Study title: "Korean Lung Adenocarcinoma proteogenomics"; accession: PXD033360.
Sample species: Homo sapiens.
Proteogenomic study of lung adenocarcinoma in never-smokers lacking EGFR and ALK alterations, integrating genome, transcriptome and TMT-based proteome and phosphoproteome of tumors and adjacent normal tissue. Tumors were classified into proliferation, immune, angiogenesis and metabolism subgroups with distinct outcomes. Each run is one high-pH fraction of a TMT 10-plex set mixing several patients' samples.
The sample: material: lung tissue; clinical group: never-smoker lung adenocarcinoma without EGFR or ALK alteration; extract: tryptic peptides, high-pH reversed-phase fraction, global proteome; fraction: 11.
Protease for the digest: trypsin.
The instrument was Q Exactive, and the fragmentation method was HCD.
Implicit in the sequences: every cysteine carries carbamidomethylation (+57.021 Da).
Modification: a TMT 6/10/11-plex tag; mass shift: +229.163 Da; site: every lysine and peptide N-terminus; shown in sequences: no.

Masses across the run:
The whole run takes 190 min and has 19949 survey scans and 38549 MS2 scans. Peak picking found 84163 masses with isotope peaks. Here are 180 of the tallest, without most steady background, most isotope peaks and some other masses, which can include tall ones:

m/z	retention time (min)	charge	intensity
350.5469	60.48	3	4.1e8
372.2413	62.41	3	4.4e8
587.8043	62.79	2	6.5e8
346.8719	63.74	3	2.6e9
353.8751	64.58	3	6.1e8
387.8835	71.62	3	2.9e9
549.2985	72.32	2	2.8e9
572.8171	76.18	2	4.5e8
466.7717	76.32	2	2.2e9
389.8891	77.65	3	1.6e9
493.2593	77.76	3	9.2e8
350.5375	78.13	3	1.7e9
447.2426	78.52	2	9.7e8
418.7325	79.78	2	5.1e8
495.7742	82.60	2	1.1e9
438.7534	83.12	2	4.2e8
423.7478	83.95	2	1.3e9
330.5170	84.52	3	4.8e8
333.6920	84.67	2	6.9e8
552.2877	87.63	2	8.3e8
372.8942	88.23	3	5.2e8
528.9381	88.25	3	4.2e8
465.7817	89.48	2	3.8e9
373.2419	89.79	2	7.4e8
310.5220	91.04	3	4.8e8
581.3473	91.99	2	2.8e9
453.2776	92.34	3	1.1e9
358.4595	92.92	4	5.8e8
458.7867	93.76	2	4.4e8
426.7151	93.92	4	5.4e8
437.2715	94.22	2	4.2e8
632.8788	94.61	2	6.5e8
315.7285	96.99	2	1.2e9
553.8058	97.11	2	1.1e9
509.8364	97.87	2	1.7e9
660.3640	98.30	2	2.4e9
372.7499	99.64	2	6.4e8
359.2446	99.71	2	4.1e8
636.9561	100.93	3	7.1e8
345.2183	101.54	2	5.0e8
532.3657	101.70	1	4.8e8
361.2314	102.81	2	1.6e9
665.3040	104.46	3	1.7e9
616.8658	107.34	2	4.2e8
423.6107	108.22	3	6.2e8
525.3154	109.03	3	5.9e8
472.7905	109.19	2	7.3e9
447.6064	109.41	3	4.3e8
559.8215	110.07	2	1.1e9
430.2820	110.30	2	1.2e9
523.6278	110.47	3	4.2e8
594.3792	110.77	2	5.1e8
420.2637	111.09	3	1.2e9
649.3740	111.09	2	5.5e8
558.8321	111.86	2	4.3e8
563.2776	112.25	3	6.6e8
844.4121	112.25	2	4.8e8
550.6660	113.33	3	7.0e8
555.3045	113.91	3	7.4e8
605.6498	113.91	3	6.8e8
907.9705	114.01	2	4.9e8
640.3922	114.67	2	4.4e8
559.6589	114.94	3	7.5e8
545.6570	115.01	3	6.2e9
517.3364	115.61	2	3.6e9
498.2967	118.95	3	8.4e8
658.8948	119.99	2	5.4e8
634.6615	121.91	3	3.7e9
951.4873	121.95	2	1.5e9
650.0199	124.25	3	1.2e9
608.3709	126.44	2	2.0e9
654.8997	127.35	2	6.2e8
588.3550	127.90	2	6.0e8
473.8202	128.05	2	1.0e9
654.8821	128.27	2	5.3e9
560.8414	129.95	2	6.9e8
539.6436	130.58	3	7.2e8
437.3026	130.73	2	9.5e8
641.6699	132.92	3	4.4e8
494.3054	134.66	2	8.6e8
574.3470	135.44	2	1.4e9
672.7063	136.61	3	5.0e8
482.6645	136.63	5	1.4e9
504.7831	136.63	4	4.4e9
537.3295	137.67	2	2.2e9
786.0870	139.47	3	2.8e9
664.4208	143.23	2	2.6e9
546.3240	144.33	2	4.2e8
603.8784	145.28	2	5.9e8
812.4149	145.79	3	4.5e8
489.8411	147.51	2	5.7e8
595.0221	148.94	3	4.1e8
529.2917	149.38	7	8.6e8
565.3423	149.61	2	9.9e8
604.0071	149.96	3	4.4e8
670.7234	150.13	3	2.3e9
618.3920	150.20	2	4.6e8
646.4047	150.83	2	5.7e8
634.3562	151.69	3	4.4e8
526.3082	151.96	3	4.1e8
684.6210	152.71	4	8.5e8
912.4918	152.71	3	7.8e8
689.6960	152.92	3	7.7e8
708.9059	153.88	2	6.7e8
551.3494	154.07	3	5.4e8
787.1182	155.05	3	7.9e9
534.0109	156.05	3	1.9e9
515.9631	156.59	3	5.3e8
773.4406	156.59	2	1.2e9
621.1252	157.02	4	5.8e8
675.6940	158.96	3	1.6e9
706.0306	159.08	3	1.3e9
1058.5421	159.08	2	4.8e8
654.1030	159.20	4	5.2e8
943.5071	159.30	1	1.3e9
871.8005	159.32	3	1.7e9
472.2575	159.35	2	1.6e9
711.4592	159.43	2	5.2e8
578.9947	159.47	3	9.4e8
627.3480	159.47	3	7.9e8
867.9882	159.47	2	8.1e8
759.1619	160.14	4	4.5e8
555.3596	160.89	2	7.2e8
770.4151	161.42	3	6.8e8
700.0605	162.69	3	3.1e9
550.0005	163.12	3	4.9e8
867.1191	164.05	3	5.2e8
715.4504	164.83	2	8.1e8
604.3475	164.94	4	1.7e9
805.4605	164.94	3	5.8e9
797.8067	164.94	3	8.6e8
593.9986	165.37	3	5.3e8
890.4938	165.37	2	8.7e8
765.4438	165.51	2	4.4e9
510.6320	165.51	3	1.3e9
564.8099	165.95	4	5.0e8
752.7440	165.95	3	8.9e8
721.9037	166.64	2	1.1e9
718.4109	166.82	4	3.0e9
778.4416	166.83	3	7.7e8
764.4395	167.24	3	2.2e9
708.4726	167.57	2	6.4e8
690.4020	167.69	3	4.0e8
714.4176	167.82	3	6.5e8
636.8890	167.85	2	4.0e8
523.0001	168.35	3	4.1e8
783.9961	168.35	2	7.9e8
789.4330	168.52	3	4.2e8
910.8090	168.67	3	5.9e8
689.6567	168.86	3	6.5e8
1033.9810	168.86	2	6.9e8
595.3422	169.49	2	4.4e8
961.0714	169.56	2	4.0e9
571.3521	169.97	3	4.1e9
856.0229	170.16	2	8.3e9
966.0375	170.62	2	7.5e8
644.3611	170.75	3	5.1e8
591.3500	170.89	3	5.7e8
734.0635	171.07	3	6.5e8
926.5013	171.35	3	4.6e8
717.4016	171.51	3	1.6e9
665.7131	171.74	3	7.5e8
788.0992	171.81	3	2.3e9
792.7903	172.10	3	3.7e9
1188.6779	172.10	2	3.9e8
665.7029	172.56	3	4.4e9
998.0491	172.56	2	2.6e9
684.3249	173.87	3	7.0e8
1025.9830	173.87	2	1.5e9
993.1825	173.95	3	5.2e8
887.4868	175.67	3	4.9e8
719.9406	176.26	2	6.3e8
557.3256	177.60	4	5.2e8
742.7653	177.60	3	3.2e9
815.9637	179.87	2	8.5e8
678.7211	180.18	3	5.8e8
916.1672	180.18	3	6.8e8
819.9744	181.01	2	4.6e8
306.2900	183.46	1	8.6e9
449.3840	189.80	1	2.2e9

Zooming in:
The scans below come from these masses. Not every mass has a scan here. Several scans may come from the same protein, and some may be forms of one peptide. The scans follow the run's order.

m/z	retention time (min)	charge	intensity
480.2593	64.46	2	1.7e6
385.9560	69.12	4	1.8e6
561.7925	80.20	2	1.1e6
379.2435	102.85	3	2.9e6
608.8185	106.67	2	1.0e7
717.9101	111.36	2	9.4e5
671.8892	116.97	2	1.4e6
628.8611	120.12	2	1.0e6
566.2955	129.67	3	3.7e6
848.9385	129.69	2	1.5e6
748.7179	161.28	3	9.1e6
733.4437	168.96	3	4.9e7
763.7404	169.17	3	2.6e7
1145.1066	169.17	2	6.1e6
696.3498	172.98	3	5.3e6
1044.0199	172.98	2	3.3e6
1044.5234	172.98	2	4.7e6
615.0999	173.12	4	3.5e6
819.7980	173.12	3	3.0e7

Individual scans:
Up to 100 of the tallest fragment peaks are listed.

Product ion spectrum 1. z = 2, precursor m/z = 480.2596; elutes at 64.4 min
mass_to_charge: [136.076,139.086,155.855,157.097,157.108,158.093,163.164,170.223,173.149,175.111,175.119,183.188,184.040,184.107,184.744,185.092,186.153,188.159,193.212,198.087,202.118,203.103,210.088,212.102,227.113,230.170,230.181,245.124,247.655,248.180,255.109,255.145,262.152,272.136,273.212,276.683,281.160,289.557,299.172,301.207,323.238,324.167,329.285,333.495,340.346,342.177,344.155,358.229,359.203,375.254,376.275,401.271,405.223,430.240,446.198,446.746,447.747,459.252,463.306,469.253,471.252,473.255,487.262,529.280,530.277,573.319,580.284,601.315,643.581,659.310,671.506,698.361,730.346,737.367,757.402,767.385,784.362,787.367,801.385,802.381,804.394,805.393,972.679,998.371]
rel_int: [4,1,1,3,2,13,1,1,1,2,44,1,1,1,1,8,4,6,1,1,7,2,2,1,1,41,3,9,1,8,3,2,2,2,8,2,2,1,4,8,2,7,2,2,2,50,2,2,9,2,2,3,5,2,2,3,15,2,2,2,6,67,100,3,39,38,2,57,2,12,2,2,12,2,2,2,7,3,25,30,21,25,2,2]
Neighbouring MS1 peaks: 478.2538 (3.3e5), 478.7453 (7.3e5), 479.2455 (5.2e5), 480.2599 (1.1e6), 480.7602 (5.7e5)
Leading candidate: AGDGAPSR
Conf.: confident
Lower-ranked matches: none found
Protein: Isoform 2 of Negative elongation factor B (NELFB, Q8WX92-2)
Fragment annotation: {"y5": 487.262, "b3": 473.255, "b5": 601.315, "y3-NH3": 342.177, "y1": 175.119, "intact tag": 230.170, "b4": 530.277, "a5": 573.319, "y1-NH3": 158.093, "y7": 659.310, "y2-NH3": 245.124, "y3": 359.203, "a1": 273.212, "b1": 301.207, "internal PS": 185.092, "parent-H2O^2+": 471.252, "internal PS-CO": 157.097, "y5-H2O": 469.253, "b7-H2O": 767.385, "b6": 698.361, "b2": 358.229, "y4": 430.240, "y1-H2O": 157.108, "y2": 262.152}

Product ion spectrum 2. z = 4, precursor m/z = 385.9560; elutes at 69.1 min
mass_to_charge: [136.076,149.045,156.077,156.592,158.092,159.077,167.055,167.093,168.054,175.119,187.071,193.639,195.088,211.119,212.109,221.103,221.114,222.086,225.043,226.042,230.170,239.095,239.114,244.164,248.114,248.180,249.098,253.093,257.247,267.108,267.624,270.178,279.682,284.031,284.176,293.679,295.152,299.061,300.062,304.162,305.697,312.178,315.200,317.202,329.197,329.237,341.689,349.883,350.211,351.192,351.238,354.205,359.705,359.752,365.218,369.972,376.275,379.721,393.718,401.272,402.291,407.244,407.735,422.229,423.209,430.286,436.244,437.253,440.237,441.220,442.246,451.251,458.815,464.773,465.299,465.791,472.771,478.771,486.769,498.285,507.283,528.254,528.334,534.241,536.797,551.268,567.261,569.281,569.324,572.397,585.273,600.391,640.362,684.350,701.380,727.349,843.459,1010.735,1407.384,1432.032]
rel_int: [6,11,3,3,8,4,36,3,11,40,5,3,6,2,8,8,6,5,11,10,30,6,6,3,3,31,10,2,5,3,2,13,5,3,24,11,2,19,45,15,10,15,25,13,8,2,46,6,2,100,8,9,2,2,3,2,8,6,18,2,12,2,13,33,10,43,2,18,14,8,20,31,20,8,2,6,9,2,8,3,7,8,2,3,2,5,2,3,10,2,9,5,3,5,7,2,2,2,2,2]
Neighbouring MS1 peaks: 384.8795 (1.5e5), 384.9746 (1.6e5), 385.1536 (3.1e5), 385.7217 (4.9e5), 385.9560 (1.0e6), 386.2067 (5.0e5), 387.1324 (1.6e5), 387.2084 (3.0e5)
Leading candidate: RAEDLSAEQHR
Conf.: confident
Lower-ranked matches: none found
Protein: Membrane-bound glycerophospholipid O-acyltransferase 1 (MBOAT1, Q6ZNC8)
Fragment annotation: {"b4^2+": 351.192, "y1": 175.119, "y3-H2O": 422.229, "b6^2+": 451.251, "intact tag": 230.170, "b6-H2O^2+": 442.246, "y2": 312.178, "y3": 440.237, "b5^2+": 407.735, "b3^2+": 293.679, "y3-NH3": 423.209, "b3-NH3": 569.324, "b7^2+": 486.769, "y3-NH3^2+": 212.109, "y1-NH3": 158.092, "b4": 701.380, "y4-H2O": 551.268, "b4-NH3": 684.350, "b1^2+": 193.639, "y4": 569.281, "y2^2+": 156.592, "y9-NH3^2+": 534.241, "y2-NH3": 295.152, "y6": 727.349}

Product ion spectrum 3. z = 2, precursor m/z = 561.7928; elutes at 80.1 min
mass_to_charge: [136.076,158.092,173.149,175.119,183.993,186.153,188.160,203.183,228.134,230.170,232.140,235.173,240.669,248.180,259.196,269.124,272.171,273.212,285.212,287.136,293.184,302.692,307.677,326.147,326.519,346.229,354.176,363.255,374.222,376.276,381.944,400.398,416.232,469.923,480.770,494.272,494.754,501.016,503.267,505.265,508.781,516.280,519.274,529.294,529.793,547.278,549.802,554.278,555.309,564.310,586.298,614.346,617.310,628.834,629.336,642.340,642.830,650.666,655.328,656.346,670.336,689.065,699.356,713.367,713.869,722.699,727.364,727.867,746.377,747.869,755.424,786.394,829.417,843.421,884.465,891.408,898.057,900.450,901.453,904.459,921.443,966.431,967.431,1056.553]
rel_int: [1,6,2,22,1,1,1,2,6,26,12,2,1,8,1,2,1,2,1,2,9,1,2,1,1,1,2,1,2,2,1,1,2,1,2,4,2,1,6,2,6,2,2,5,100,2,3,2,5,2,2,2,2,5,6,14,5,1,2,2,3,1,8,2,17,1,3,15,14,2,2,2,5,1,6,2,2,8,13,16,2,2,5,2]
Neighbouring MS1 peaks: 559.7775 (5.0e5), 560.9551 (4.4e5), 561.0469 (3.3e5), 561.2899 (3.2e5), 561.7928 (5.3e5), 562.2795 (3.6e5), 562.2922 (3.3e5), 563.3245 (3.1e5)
Leading candidate: not identified

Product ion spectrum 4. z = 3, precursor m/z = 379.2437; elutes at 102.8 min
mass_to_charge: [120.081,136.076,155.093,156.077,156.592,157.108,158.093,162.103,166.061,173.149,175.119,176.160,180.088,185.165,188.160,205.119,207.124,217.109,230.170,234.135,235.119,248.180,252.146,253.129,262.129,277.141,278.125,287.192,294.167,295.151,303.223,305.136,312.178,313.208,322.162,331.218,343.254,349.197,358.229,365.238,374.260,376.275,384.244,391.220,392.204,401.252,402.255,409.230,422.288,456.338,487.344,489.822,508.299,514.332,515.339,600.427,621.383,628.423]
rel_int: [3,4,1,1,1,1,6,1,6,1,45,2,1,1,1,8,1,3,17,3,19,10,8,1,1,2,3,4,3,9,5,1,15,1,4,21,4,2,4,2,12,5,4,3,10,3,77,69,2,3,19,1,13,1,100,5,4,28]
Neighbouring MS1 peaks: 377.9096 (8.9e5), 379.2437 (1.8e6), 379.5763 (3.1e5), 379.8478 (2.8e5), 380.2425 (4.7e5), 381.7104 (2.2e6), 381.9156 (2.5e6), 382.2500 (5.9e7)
Leading candidate: TAIIVPHR
Conf.: confident
Lower-ranked matches: none found
Protein: Beta-1,4-galactosyltransferase 3 (B4GALT3, O60512)
Fragment annotation: {"b3": 515.339, "b2": 402.255, "y3": 409.230, "y1": 175.119, "b4": 628.423, "b1": 331.218, "a3": 487.344, "internal PH": 235.119, "intact tag": 230.170, "y2": 312.178, "y4": 508.299, "a2": 374.260, "y3-NH3": 392.204, "y2-NH3": 295.151, "y3^2+": 205.119, "y1-NH3": 158.093, "a4": 600.427, "a1": 303.223, "b2-H2O": 384.244, "y5": 621.383, "y2-H2O": 294.167, "y3-H2O": 391.220, "internal PH-CO": 207.124, "y1-H2O": 157.108, "y2^2+": 156.592}

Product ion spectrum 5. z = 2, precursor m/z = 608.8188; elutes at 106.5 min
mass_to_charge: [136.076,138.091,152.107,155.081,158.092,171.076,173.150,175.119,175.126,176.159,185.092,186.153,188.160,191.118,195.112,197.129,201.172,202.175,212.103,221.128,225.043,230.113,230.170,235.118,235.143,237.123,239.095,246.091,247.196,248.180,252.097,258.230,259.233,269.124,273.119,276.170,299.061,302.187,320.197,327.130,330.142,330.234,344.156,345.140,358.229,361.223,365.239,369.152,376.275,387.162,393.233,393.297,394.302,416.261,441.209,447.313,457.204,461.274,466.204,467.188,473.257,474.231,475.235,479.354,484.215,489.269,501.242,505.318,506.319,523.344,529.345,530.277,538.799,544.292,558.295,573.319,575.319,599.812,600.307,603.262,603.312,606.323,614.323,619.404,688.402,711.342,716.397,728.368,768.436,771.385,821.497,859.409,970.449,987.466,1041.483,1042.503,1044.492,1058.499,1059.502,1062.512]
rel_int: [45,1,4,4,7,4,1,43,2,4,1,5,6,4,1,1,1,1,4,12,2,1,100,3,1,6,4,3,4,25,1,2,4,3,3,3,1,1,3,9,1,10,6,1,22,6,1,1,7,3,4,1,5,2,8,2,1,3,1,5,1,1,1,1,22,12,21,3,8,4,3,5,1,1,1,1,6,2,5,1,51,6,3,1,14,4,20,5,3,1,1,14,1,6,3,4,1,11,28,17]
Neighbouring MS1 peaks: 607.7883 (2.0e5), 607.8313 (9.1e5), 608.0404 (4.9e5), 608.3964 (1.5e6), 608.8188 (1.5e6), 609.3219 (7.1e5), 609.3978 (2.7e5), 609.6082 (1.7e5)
Leading candidate: QMNIPGGDR
Conf.: confident
Lower-ranked matches: none found
Protein: Testin (TES, Q9UGI8)
Fragment annotation: {"intact tag": 230.170, "b3": 603.312, "y1": 175.119, "y5-NH3": 484.215, "b1": 358.229, "y5": 501.242, "b4": 716.397, "y8": 859.409, "a4": 688.402, "b2": 489.269, "a1": 330.234, "internal PGGD": 327.130, "y1-NH3": 158.092, "a3": 575.319, "y7": 728.368, "parent-NH3^2+": 600.307, "internal PGG": 212.103, "y7-NH3": 711.342, "y4-NH3": 387.162, "y6": 614.323, "y2-NH3": 273.119, "a2": 461.274, "parent-H2O^2+": 599.812, "y3-NH3": 330.142}

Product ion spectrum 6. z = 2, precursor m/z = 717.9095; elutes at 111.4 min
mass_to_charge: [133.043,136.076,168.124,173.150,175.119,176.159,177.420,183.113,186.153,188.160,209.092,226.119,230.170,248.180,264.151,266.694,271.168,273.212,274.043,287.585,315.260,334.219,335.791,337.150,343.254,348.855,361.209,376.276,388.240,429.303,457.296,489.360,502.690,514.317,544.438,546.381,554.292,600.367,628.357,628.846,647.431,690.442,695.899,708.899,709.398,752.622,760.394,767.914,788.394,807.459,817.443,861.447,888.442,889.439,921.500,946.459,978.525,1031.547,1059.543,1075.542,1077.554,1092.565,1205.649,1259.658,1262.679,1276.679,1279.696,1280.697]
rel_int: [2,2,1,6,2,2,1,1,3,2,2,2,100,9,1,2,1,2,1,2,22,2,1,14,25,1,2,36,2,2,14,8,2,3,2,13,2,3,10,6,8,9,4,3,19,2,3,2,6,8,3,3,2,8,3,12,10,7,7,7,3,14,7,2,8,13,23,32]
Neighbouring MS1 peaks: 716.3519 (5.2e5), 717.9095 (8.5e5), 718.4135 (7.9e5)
Leading candidate: INGNCTGIK
Conf.: confident
Lower-ranked matches: none found
Protein: Pancreatic alpha-amylase (AMY2A, P04746) (or a close relative)
Fragment annotation: {"intact tag": 230.170, "y1": 376.276, "b1": 343.254, "a1": 315.260, "parent-NH3^2+": 709.398, "b2": 457.296, "y8": 1092.565, "y3": 546.381, "b7": 946.459, "y7": 978.525, "b4": 628.357, "y2": 489.360, "y4": 647.431, "y5": 807.459, "b6": 889.439, "b8": 1059.543, "a8": 1031.547, "y8-NH3": 1075.542, "b5": 788.394, "y6": 921.500, "a4": 600.367, "a6": 861.447, "a5": 760.394, "b3": 514.317, "parent-H2O^2+": 708.899, "a2": 429.303, "imm. C(cam)": 133.043}

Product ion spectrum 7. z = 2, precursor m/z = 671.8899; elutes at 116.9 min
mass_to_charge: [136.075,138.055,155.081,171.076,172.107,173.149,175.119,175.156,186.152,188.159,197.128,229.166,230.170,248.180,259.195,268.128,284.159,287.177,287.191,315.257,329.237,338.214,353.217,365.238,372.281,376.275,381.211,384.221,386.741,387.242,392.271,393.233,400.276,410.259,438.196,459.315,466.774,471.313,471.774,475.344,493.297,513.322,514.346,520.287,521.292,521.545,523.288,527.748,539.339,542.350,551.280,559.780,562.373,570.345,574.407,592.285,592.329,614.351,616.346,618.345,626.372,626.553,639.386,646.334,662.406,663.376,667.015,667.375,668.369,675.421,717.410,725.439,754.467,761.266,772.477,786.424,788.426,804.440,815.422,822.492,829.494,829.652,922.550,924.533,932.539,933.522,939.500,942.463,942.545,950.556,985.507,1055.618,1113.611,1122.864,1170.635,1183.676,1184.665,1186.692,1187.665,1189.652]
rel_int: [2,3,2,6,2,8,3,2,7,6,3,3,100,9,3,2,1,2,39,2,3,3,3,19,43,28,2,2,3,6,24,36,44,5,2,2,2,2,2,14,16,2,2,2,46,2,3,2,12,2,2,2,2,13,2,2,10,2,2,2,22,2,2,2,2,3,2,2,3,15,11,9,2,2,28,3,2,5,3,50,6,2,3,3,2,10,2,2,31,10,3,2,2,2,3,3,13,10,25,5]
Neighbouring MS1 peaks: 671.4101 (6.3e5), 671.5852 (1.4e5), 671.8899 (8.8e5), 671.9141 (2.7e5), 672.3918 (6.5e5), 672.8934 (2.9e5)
Leading candidate: YQPVSYK
Conf.: confident
Lower-ranked matches: none found
Protein: Pancreatic alpha-amylase (AMY2A, P04746) (or a close relative)
Fragment annotation: {"intact tag": 230.170, "y5": 822.492, "b2": 521.292, "b1": 393.233, "y1": 376.275, "y3": 626.372, "a1": 365.238, "a2": 493.297, "y2": 539.339, "b4": 717.410, "y6-NH3": 933.522, "y6": 950.556, "y4": 725.439, "b5": 804.440, "parent-NH3^2+": 663.376, "imm. Y": 136.075, "y6-H2O": 932.539, "b3": 618.345, "y6-H2O^2+": 466.774, "internal PVS": 284.159}

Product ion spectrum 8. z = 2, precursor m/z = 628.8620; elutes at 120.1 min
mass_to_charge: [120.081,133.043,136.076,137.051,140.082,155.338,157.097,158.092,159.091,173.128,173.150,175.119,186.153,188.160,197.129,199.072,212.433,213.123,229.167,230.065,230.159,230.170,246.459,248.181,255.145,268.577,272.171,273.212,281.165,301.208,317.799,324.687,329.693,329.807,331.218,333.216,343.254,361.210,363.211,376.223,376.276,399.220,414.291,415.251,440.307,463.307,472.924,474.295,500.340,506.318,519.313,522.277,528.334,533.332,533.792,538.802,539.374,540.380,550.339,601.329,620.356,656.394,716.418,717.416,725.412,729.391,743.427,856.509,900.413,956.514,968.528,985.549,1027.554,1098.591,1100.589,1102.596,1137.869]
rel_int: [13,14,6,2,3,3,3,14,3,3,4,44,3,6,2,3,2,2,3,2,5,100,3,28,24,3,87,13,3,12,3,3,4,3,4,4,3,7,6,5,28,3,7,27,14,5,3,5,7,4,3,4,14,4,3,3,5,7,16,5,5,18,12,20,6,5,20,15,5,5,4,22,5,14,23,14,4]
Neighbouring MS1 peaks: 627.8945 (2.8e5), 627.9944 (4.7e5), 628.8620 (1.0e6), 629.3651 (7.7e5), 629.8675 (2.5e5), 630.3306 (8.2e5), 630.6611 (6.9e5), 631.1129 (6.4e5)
Leading candidate: ANIQSLEPR
Conf.: confident
Lower-ranked matches: none found
Protein: NHS-like protein 1 (NHSL1, Q5SYE7)
Fragment annotation: {"intact tag": 230.170, "y2": 272.171, "y1": 175.119, "b2": 415.251, "y2-NH3": 255.145, "b7": 985.549, "b5": 743.427, "b4": 656.394, "b6": 856.509, "b3": 528.334, "y1-NH3": 158.092, "a1": 273.212, "b1": 301.208, "a3": 500.340, "b5-H2O": 725.412, "y5": 601.329, "y6": 729.391, "y8": 956.514, "b7-NH3": 968.528}

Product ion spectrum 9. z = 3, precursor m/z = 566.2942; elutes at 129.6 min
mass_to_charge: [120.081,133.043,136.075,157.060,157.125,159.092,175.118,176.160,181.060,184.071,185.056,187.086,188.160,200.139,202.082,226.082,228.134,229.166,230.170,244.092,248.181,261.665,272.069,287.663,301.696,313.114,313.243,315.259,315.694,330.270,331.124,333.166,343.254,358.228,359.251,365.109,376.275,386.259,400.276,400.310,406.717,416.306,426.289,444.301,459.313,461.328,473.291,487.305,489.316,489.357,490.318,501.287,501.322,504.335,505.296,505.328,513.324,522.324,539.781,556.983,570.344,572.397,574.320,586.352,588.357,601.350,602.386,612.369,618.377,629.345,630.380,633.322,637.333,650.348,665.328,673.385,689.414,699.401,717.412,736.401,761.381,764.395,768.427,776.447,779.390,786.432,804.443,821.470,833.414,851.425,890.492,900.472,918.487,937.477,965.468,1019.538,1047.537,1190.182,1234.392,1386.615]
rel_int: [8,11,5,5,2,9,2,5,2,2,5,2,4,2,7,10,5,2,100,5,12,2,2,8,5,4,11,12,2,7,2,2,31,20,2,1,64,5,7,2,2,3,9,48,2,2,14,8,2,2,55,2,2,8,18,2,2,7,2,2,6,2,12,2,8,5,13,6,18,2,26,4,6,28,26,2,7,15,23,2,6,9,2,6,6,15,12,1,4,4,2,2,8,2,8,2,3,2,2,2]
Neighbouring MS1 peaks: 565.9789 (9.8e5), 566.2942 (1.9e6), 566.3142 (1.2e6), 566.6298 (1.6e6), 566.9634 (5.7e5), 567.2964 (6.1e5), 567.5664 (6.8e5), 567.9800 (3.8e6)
Leading candidate: LTWSSNECNK
Conf.: confident
Lower-ranked matches: none found
Protein: Regenerating islet-derived protein 4 (REG4, Q9BYZ8)
Fragment annotation: {"intact tag": 230.170, "y1": 376.275, "y2": 490.318, "b2": 444.301, "b1": 343.254, "y3": 650.348, "b3": 630.380, "b4": 717.412, "b4-H2O": 699.401, "b5-H2O": 786.432, "y2-NH3": 473.291, "a3": 602.386, "a1": 315.259, "b5": 804.443, "imm. C(cam)": 133.043, "internal NE-H2O": 226.082, "imm. W": 159.092, "b2-H2O": 426.289, "b6": 918.487, "internal SN": 202.082, "a4": 689.414, "a5": 776.447, "y4": 779.390, "y4-H2O": 761.381, "b3-H2O": 612.369, "internal NE": 244.092, "y3-NH3": 633.322, "internal SNE-H2O": 313.114, "a2": 416.306, "b7": 1047.537, "a6": 890.492, "b6-H2O": 900.472, "internal SNE": 331.124, "a7": 1019.538, "internal SN-H2O": 184.071, "y1-NH3": 359.251}

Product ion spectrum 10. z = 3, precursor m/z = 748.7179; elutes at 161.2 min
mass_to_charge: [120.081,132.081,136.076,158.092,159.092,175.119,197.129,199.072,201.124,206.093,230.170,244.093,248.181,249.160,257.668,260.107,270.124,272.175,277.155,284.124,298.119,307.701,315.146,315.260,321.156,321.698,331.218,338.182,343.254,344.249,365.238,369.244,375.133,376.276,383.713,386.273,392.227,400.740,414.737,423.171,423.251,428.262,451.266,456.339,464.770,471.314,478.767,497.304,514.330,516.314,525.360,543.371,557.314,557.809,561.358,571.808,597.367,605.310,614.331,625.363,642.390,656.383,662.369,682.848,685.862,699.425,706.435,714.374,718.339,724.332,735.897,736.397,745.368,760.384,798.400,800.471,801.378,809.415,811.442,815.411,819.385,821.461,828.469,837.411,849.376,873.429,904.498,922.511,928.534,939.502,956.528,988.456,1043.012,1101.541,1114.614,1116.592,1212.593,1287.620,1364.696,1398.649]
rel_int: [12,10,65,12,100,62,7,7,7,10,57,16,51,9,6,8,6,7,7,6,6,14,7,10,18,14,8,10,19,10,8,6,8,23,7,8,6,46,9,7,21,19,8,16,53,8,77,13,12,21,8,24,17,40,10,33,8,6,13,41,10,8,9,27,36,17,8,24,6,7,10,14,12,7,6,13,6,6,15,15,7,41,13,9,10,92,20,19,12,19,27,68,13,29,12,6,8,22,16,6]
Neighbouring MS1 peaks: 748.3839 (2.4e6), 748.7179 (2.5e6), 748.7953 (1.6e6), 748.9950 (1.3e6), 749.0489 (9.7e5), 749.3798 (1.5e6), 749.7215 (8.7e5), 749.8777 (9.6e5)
Leading candidate: RQQWQWIDGAMYLYR as its M+1 isotope
Conf.: confident
Lower-ranked matches: none found
Protein: Regenerating islet-derived protein 4 (REG4, Q9BYZ8)
Fragment annotation: {"imm. W": 159.092, "y7": 873.429, "b5^2+": 478.767, "y8": 988.456, "imm. Y": 136.076, "y1": 175.119, "intact tag": 230.170, "b3-NH3": 625.363, "b8^2+": 685.862, "b6^2+": 571.808, "y9": 1101.541, "b5": 956.528, "b9^2+": 714.374, "y10": 1287.620, "b5-NH3": 939.502, "y2-NH3": 321.156, "internal DGA": 244.093, "b11^2+": 815.411, "b4-NH3": 811.442, "b3^2+": 321.698, "y4": 614.331, "a4": 800.471, "b4": 828.469, "b2-NH3": 497.304, "b2": 514.330, "y1-NH3": 158.092, "a5": 928.534, "y5": 745.368, "b3": 642.390, "y2": 338.182, "b4^2+": 414.737, "internal YL-CO": 249.160, "internal GAM": 260.107, "internal DGAM": 375.133, "y3": 451.266, "b1": 386.273, "internal GAMY": 423.171, "internal QW": 315.146, "internal YL": 277.155, "b2^2+": 257.668, "y12^2+": 801.378, "y11-NH3": 1398.649}

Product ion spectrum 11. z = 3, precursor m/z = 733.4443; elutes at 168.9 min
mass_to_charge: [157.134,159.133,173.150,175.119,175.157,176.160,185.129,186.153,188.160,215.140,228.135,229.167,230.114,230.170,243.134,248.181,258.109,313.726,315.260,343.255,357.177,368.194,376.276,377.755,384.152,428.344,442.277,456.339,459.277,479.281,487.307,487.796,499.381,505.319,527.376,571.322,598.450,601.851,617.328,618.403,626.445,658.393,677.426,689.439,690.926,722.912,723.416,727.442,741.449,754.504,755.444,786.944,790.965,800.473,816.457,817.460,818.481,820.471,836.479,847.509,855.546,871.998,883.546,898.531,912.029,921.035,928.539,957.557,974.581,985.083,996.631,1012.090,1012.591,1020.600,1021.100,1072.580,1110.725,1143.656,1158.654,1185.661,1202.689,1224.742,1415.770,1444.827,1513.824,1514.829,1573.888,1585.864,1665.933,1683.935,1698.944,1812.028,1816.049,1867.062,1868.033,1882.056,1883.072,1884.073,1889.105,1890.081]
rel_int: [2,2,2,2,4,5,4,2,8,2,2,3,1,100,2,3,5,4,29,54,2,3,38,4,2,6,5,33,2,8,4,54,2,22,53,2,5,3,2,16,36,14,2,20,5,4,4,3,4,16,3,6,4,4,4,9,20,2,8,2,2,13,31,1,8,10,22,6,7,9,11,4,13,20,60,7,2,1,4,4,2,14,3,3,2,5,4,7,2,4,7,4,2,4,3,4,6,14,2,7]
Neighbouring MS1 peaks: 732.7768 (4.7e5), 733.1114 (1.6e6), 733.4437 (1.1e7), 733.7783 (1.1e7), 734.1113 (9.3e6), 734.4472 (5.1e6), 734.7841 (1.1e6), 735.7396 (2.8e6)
Leading candidate: LLAVQELLDREALEK
Conf.: confident
Lower-ranked matches: none found
Protein: Endonuclease/exonuclease/phosphatase family domain-containing protein 1 (EEPD1, Q7L9B9)
Fragment annotation: {"intact tag": 230.170, "b1": 343.255, "y6^2+": 487.796, "b3": 527.376, "y1": 376.276, "b4": 626.445, "b2": 456.339, "b6": 883.546, "a1": 315.260, "y2": 505.319, "y14^2+": 928.539, "y5": 818.481, "y4": 689.439, "b5": 754.504, "y3": 618.403, "b9": 1224.742, "y9^2+": 658.393, "y13^2+": 871.998, "b7": 996.631, "y6-NH3^2+": 479.281, "y12^2+": 836.479, "b14^2+": 912.029, "y7-NH3": 1072.580, "y6": 974.581, "y11^2+": 786.944, "a2": 428.344, "y6-NH3": 957.557, "internal QE": 258.109, "b10^2+": 690.926, "a4": 598.450, "internal LA": 185.129, "b12^2+": 790.965, "y10^2+ iso1": 723.416, "y8-NH3": 1185.661, "y5-H2O": 800.473, "y10^2+": 722.912, "y2-H2O": 487.307, "b11^2+": 755.444, "y8^2+": 601.851, "y10": 1444.827, "parent-H2O^3+": 727.442, "a6": 855.546, "internal VQ": 228.135, "a3": 499.381, "b13^2+": 847.509, "internal LA-CO": 157.134, "internal VQE": 357.177, "y8": 1202.689, "internal EL-CO": 215.140, "internal EL": 243.134, "internal QE-CO": 230.114}

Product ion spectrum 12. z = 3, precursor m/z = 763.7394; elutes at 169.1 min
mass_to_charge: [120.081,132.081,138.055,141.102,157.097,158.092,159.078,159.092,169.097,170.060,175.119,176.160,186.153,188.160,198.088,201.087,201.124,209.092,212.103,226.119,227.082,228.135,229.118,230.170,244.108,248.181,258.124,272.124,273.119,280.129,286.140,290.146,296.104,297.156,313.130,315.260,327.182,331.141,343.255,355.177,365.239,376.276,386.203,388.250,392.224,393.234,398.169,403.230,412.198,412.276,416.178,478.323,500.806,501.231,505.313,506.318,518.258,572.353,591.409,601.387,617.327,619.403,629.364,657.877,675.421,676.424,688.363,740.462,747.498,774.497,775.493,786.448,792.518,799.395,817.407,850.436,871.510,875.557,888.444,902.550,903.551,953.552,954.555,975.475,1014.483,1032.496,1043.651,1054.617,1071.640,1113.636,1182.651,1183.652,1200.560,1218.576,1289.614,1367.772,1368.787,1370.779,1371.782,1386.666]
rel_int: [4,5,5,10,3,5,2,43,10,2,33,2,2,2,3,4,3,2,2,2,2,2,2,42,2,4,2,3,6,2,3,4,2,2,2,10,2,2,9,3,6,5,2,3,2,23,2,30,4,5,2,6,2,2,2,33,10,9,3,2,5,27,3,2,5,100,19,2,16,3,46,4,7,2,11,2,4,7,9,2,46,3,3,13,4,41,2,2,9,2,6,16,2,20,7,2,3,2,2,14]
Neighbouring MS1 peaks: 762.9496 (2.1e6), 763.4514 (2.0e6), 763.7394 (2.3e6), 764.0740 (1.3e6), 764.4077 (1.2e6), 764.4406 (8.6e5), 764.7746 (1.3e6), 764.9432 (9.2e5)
Leading candidate: YLLGVQPAWGSAEAVDIDR
Conf.: confident
Lower-ranked matches: none found
Protein: Mitochondrial-processing peptidase subunit alpha (PMPCA, Q10713)
Fragment annotation: {"b4": 676.424, "b5": 775.493, "b6": 903.551, "imm. W": 159.092, "intact tag": 230.170, "y10": 1032.496, "b2": 506.318, "y1": 175.119, "y3": 403.230, "b3": 619.403, "b1": 393.234, "y11": 1218.576, "y6": 688.363, "a5": 747.498, "y13": 1386.666, "y9": 975.475, "y7": 817.407, "y4": 518.258, "internal PA": 169.097, "internal PA-CO": 141.102, "y8": 888.444, "b8": 1071.640, "y12": 1289.614, "a6": 875.557, "a1": 365.239, "a2": 478.323, "y2-NH3": 273.119, "y5": 617.327, "y1-NH3": 158.092, "y10-H2O": 1014.483, "y2": 290.146, "internal PAWG": 412.198, "internal AE": 201.087, "internal PAW": 355.177, "internal AVD": 286.140, "a3": 591.409, "internal GV": 157.097, "internal AEA": 272.124, "internal DI-CO": 201.124, "internal WG": 244.108, "internal DI": 229.118, "y4-NH3": 501.231, "internal QPA": 297.156, "y7-H2O": 799.395, "a8": 1043.651, "internal AW": 258.124, "internal VQ": 228.135, "b8-NH3": 1054.617, "y3-NH3": 386.203, "b3-H2O": 601.387, "y11-H2O": 1200.560, "internal QP": 226.119, "internal SA": 159.078, "internal WGS": 331.141, "internal WGS-H2O": 313.130}

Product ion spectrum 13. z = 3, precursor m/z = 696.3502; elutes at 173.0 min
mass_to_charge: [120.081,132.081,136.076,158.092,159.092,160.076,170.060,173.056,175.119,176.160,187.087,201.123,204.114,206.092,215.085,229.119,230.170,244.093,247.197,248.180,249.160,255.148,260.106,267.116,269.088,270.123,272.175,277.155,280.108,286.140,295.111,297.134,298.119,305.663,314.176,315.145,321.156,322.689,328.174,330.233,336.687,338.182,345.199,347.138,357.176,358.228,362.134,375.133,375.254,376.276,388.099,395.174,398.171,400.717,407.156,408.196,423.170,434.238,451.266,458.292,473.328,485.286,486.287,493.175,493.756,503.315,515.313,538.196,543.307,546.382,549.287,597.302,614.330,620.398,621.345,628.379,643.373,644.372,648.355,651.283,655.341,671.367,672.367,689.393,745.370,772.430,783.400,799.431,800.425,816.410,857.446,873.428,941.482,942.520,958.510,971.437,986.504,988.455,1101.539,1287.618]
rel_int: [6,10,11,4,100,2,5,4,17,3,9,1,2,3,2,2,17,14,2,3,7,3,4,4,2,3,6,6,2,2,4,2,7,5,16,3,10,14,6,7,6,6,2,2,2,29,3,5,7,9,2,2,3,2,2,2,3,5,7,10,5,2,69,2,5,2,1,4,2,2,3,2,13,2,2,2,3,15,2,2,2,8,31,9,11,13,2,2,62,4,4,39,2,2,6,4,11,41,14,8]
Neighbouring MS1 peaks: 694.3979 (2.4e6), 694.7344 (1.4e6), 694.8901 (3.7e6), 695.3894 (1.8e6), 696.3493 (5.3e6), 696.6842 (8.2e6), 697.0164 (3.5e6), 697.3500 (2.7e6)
Leading candidate: QQWQWIDGAMYLYR
Conf.: confident
Lower-ranked matches: none found
Protein: Regenerating islet-derived protein 4 (REG4, Q9BYZ8)
Fragment annotation: {"imm. W": 159.092, "b2": 486.287, "b4": 800.425, "y8": 988.455, "y7": 873.428, "b3": 672.367, "b1": 358.228, "intact tag": 230.170, "y1": 175.119, "a3": 644.372, "internal DGA": 244.093, "y9": 1101.539, "a4": 772.430, "y4": 614.330, "b5": 986.504, "imm. Y": 136.076, "y5": 745.370, "a2": 458.292, "y2-NH3": 321.156, "y10": 1287.618, "a1": 330.233, "internal YL-CO": 249.160, "y3": 451.266, "y2": 338.182, "internal YL": 277.155, "a5": 958.510, "y3-NH3": 434.238, "internal DGAM": 375.133, "internal DG": 173.056, "y1-NH3": 158.092, "internal MY-CO": 267.116, "internal GAM": 260.106, "internal MY": 295.111, "y6": 816.410, "y8-NH3": 971.437, "internal QW": 315.145, "internal GAMY": 423.170, "y4-NH3": 597.302, "internal ID": 229.119, "internal IDG": 286.140, "b3-NH3": 655.341, "internal IDGA": 357.176, "b4-NH3": 783.400, "internal MYL": 408.196, "internal ID-CO": 201.123}

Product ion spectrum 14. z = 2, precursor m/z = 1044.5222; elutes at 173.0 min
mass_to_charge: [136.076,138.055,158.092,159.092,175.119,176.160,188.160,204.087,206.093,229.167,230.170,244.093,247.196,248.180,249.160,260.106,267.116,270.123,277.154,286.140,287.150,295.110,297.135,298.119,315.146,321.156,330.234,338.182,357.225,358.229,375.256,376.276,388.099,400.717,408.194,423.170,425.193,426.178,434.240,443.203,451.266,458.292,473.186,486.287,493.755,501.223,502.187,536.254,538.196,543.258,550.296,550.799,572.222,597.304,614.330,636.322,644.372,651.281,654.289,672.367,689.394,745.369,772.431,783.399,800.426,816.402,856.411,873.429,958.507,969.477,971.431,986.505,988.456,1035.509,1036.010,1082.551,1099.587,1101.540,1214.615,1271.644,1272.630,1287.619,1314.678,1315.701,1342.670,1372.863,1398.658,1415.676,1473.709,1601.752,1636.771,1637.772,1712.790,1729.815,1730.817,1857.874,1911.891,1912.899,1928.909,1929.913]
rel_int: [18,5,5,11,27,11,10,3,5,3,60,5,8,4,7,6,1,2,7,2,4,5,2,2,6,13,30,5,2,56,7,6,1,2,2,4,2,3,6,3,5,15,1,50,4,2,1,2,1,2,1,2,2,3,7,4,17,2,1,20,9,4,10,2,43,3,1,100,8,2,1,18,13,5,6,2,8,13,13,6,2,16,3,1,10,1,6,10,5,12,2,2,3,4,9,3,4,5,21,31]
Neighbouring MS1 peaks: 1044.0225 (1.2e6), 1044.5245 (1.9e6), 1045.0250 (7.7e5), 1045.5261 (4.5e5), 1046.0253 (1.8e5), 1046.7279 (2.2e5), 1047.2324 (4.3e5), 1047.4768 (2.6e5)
Leading candidate: QQWQWIDGAMYLYR as its M+1 isotope
Conf.: confident
Lower-ranked matches: none found
Protein: Regenerating islet-derived protein 4 (REG4, Q9BYZ8)
Fragment annotation: {"y7": 873.429, "intact tag": 230.170, "b1": 358.229, "b2": 486.287, "b4": 800.426, "a1": 330.234, "y1": 175.119, "b3": 672.367, "imm. Y": 136.076, "b5": 986.505, "a3": 644.372, "y10": 1287.619, "a2": 458.292, "b7": 1214.615, "y8": 988.456, "y9": 1101.540, "y2-NH3": 321.156, "y12": 1601.752, "imm. W": 159.092, "b9": 1342.670, "a4": 772.431, "y11": 1415.676, "y13 iso1": 1730.817, "a5": 958.507, "b6": 1099.587, "y4": 614.330, "internal YL": 277.154, "internal YL-CO": 249.160, "y11-NH3": 1398.658, "internal GAM": 260.106, "parent-NH3^2+ iso1": 1036.010, "internal QW": 315.146, "y3-NH3": 434.240, "b8": 1271.644, "b10": 1473.709, "y2": 338.182, "internal MY": 295.110, "y1-NH3": 158.092, "internal DGA": 244.093, "y3": 451.266, "parent-NH3^2+": 1035.509, "y13": 1729.815, "internal QW-CO": 287.150, "internal GAMY": 423.170, "y5": 745.369, "y4-NH3": 597.304, "internal QWQ": 443.203, "y13-NH3": 1712.790, "a9": 1314.678, "y6": 816.402, "internal QWID": 543.258, "b5-NH3": 969.477, "b11 iso1": 1637.772, "internal IDG": 286.140, "internal WQW": 501.223, "b11": 1636.771, "internal MYL": 408.194, "b4-NH3": 783.399, "internal MY-CO": 267.116, "y8-NH3": 971.431}

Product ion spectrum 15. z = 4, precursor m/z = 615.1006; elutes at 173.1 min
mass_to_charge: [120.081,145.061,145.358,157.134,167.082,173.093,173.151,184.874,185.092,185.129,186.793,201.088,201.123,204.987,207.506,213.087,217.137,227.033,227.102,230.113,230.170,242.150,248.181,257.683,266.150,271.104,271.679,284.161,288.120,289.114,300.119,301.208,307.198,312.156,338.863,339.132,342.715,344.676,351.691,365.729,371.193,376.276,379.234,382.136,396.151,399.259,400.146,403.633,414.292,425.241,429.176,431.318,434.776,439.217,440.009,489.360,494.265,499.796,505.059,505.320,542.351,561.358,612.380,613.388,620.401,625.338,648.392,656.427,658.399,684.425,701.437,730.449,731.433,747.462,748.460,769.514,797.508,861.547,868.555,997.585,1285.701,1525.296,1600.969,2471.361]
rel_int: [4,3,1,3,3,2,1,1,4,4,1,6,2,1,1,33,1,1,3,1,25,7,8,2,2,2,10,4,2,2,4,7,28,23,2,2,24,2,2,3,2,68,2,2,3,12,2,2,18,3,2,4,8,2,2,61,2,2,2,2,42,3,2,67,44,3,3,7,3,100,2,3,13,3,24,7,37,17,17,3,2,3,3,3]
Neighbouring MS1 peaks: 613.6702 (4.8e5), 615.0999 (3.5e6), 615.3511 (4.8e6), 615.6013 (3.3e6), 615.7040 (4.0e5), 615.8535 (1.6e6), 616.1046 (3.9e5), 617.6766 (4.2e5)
Leading candidate: ALQAALAESGGSPDVLQMLK
Conf.: confident
Lower-ranked matches: none found
Protein: Tumor necrosis factor receptor type 1-associated DEATH domain protein (TRADD, Q15628)
Fragment annotation: {"b5": 684.425, "y1": 376.276, "b4": 613.388, "y2": 489.360, "y3": 620.401, "b3": 542.351, "b6": 797.508, "internal PD": 213.087, "intact tag": 230.170, "y4": 748.460, "internal PDV": 312.156, "b2": 414.292, "y5": 861.547, "b7": 868.555, "y4-NH3": 731.433, "internal LQ": 242.150, "a6": 769.514, "b1": 301.208, "a5": 656.427, "internal AE": 201.088, "internal AL": 185.129, "internal SP": 185.092, "internal SPD": 300.119, "b8": 997.585, "y4-H2O": 730.449, "internal SP-H2O": 167.082, "internal PDVL": 425.241, "internal AL-CO": 157.134, "internal SG": 145.061, "b12": 1285.701, "internal SGGS": 289.114, "internal AES": 288.120, "internal AE-CO": 173.093}

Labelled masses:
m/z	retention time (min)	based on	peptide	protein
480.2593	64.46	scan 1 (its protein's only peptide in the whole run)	AGDGAPSR	NELFB (rests on one peptide)
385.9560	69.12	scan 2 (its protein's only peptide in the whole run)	RAEDLSAEQHR	MBOAT1 (rests on one peptide)
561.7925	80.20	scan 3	not assigned	-
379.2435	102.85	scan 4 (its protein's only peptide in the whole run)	TAIIVPHR	B4GALT3 (rests on one peptide)
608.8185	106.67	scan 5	QMNIPGGDR	TES
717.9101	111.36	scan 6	INGNCTGIK	AMY2A (or a close relative)
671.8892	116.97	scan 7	YQPVSYK	AMY2A (or a close relative)
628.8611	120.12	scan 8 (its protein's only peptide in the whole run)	ANIQSLEPR	NHSL1 (rests on one peptide)
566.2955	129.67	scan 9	LTWSSNECNK	REG4
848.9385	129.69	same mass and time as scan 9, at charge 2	LTWSSNECNK	REG4
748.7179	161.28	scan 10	RQQWQWIDGAMYLYR as its M+1 isotope	REG4
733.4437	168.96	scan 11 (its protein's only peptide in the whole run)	LLAVQELLDREALEK	EEPD1 (rests on one peptide)
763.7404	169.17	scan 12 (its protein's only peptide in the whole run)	YLLGVQPAWGSAEAVDIDR	PMPCA (rests on one peptide)
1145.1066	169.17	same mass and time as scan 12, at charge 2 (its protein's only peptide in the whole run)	YLLGVQPAWGSAEAVDIDR	PMPCA (rests on one peptide)
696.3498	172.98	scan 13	QQWQWIDGAMYLYR	REG4
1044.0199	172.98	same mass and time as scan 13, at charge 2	QQWQWIDGAMYLYR	REG4
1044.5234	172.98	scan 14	QQWQWIDGAMYLYR as its M+1 isotope	REG4
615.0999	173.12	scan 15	ALQAALAESGGSPDVLQMLK	TRADD
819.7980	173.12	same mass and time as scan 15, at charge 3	ALQAALAESGGSPDVLQMLK	TRADD

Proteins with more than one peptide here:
- Scans 6 and 7: 2 peptides of Pancreatic alpha-amylase (AMY2A, P04746). These scans cover residues 77-83 and 473-481 of its 511 residues. Each could also come from a close relative.
- Scans 9, 10, 13 and 14: 3 peptides of Regenerating islet-derived protein 4 (REG4, Q9BYZ8). These scans cover residues 102-116 and 139-148 of its 158 residues.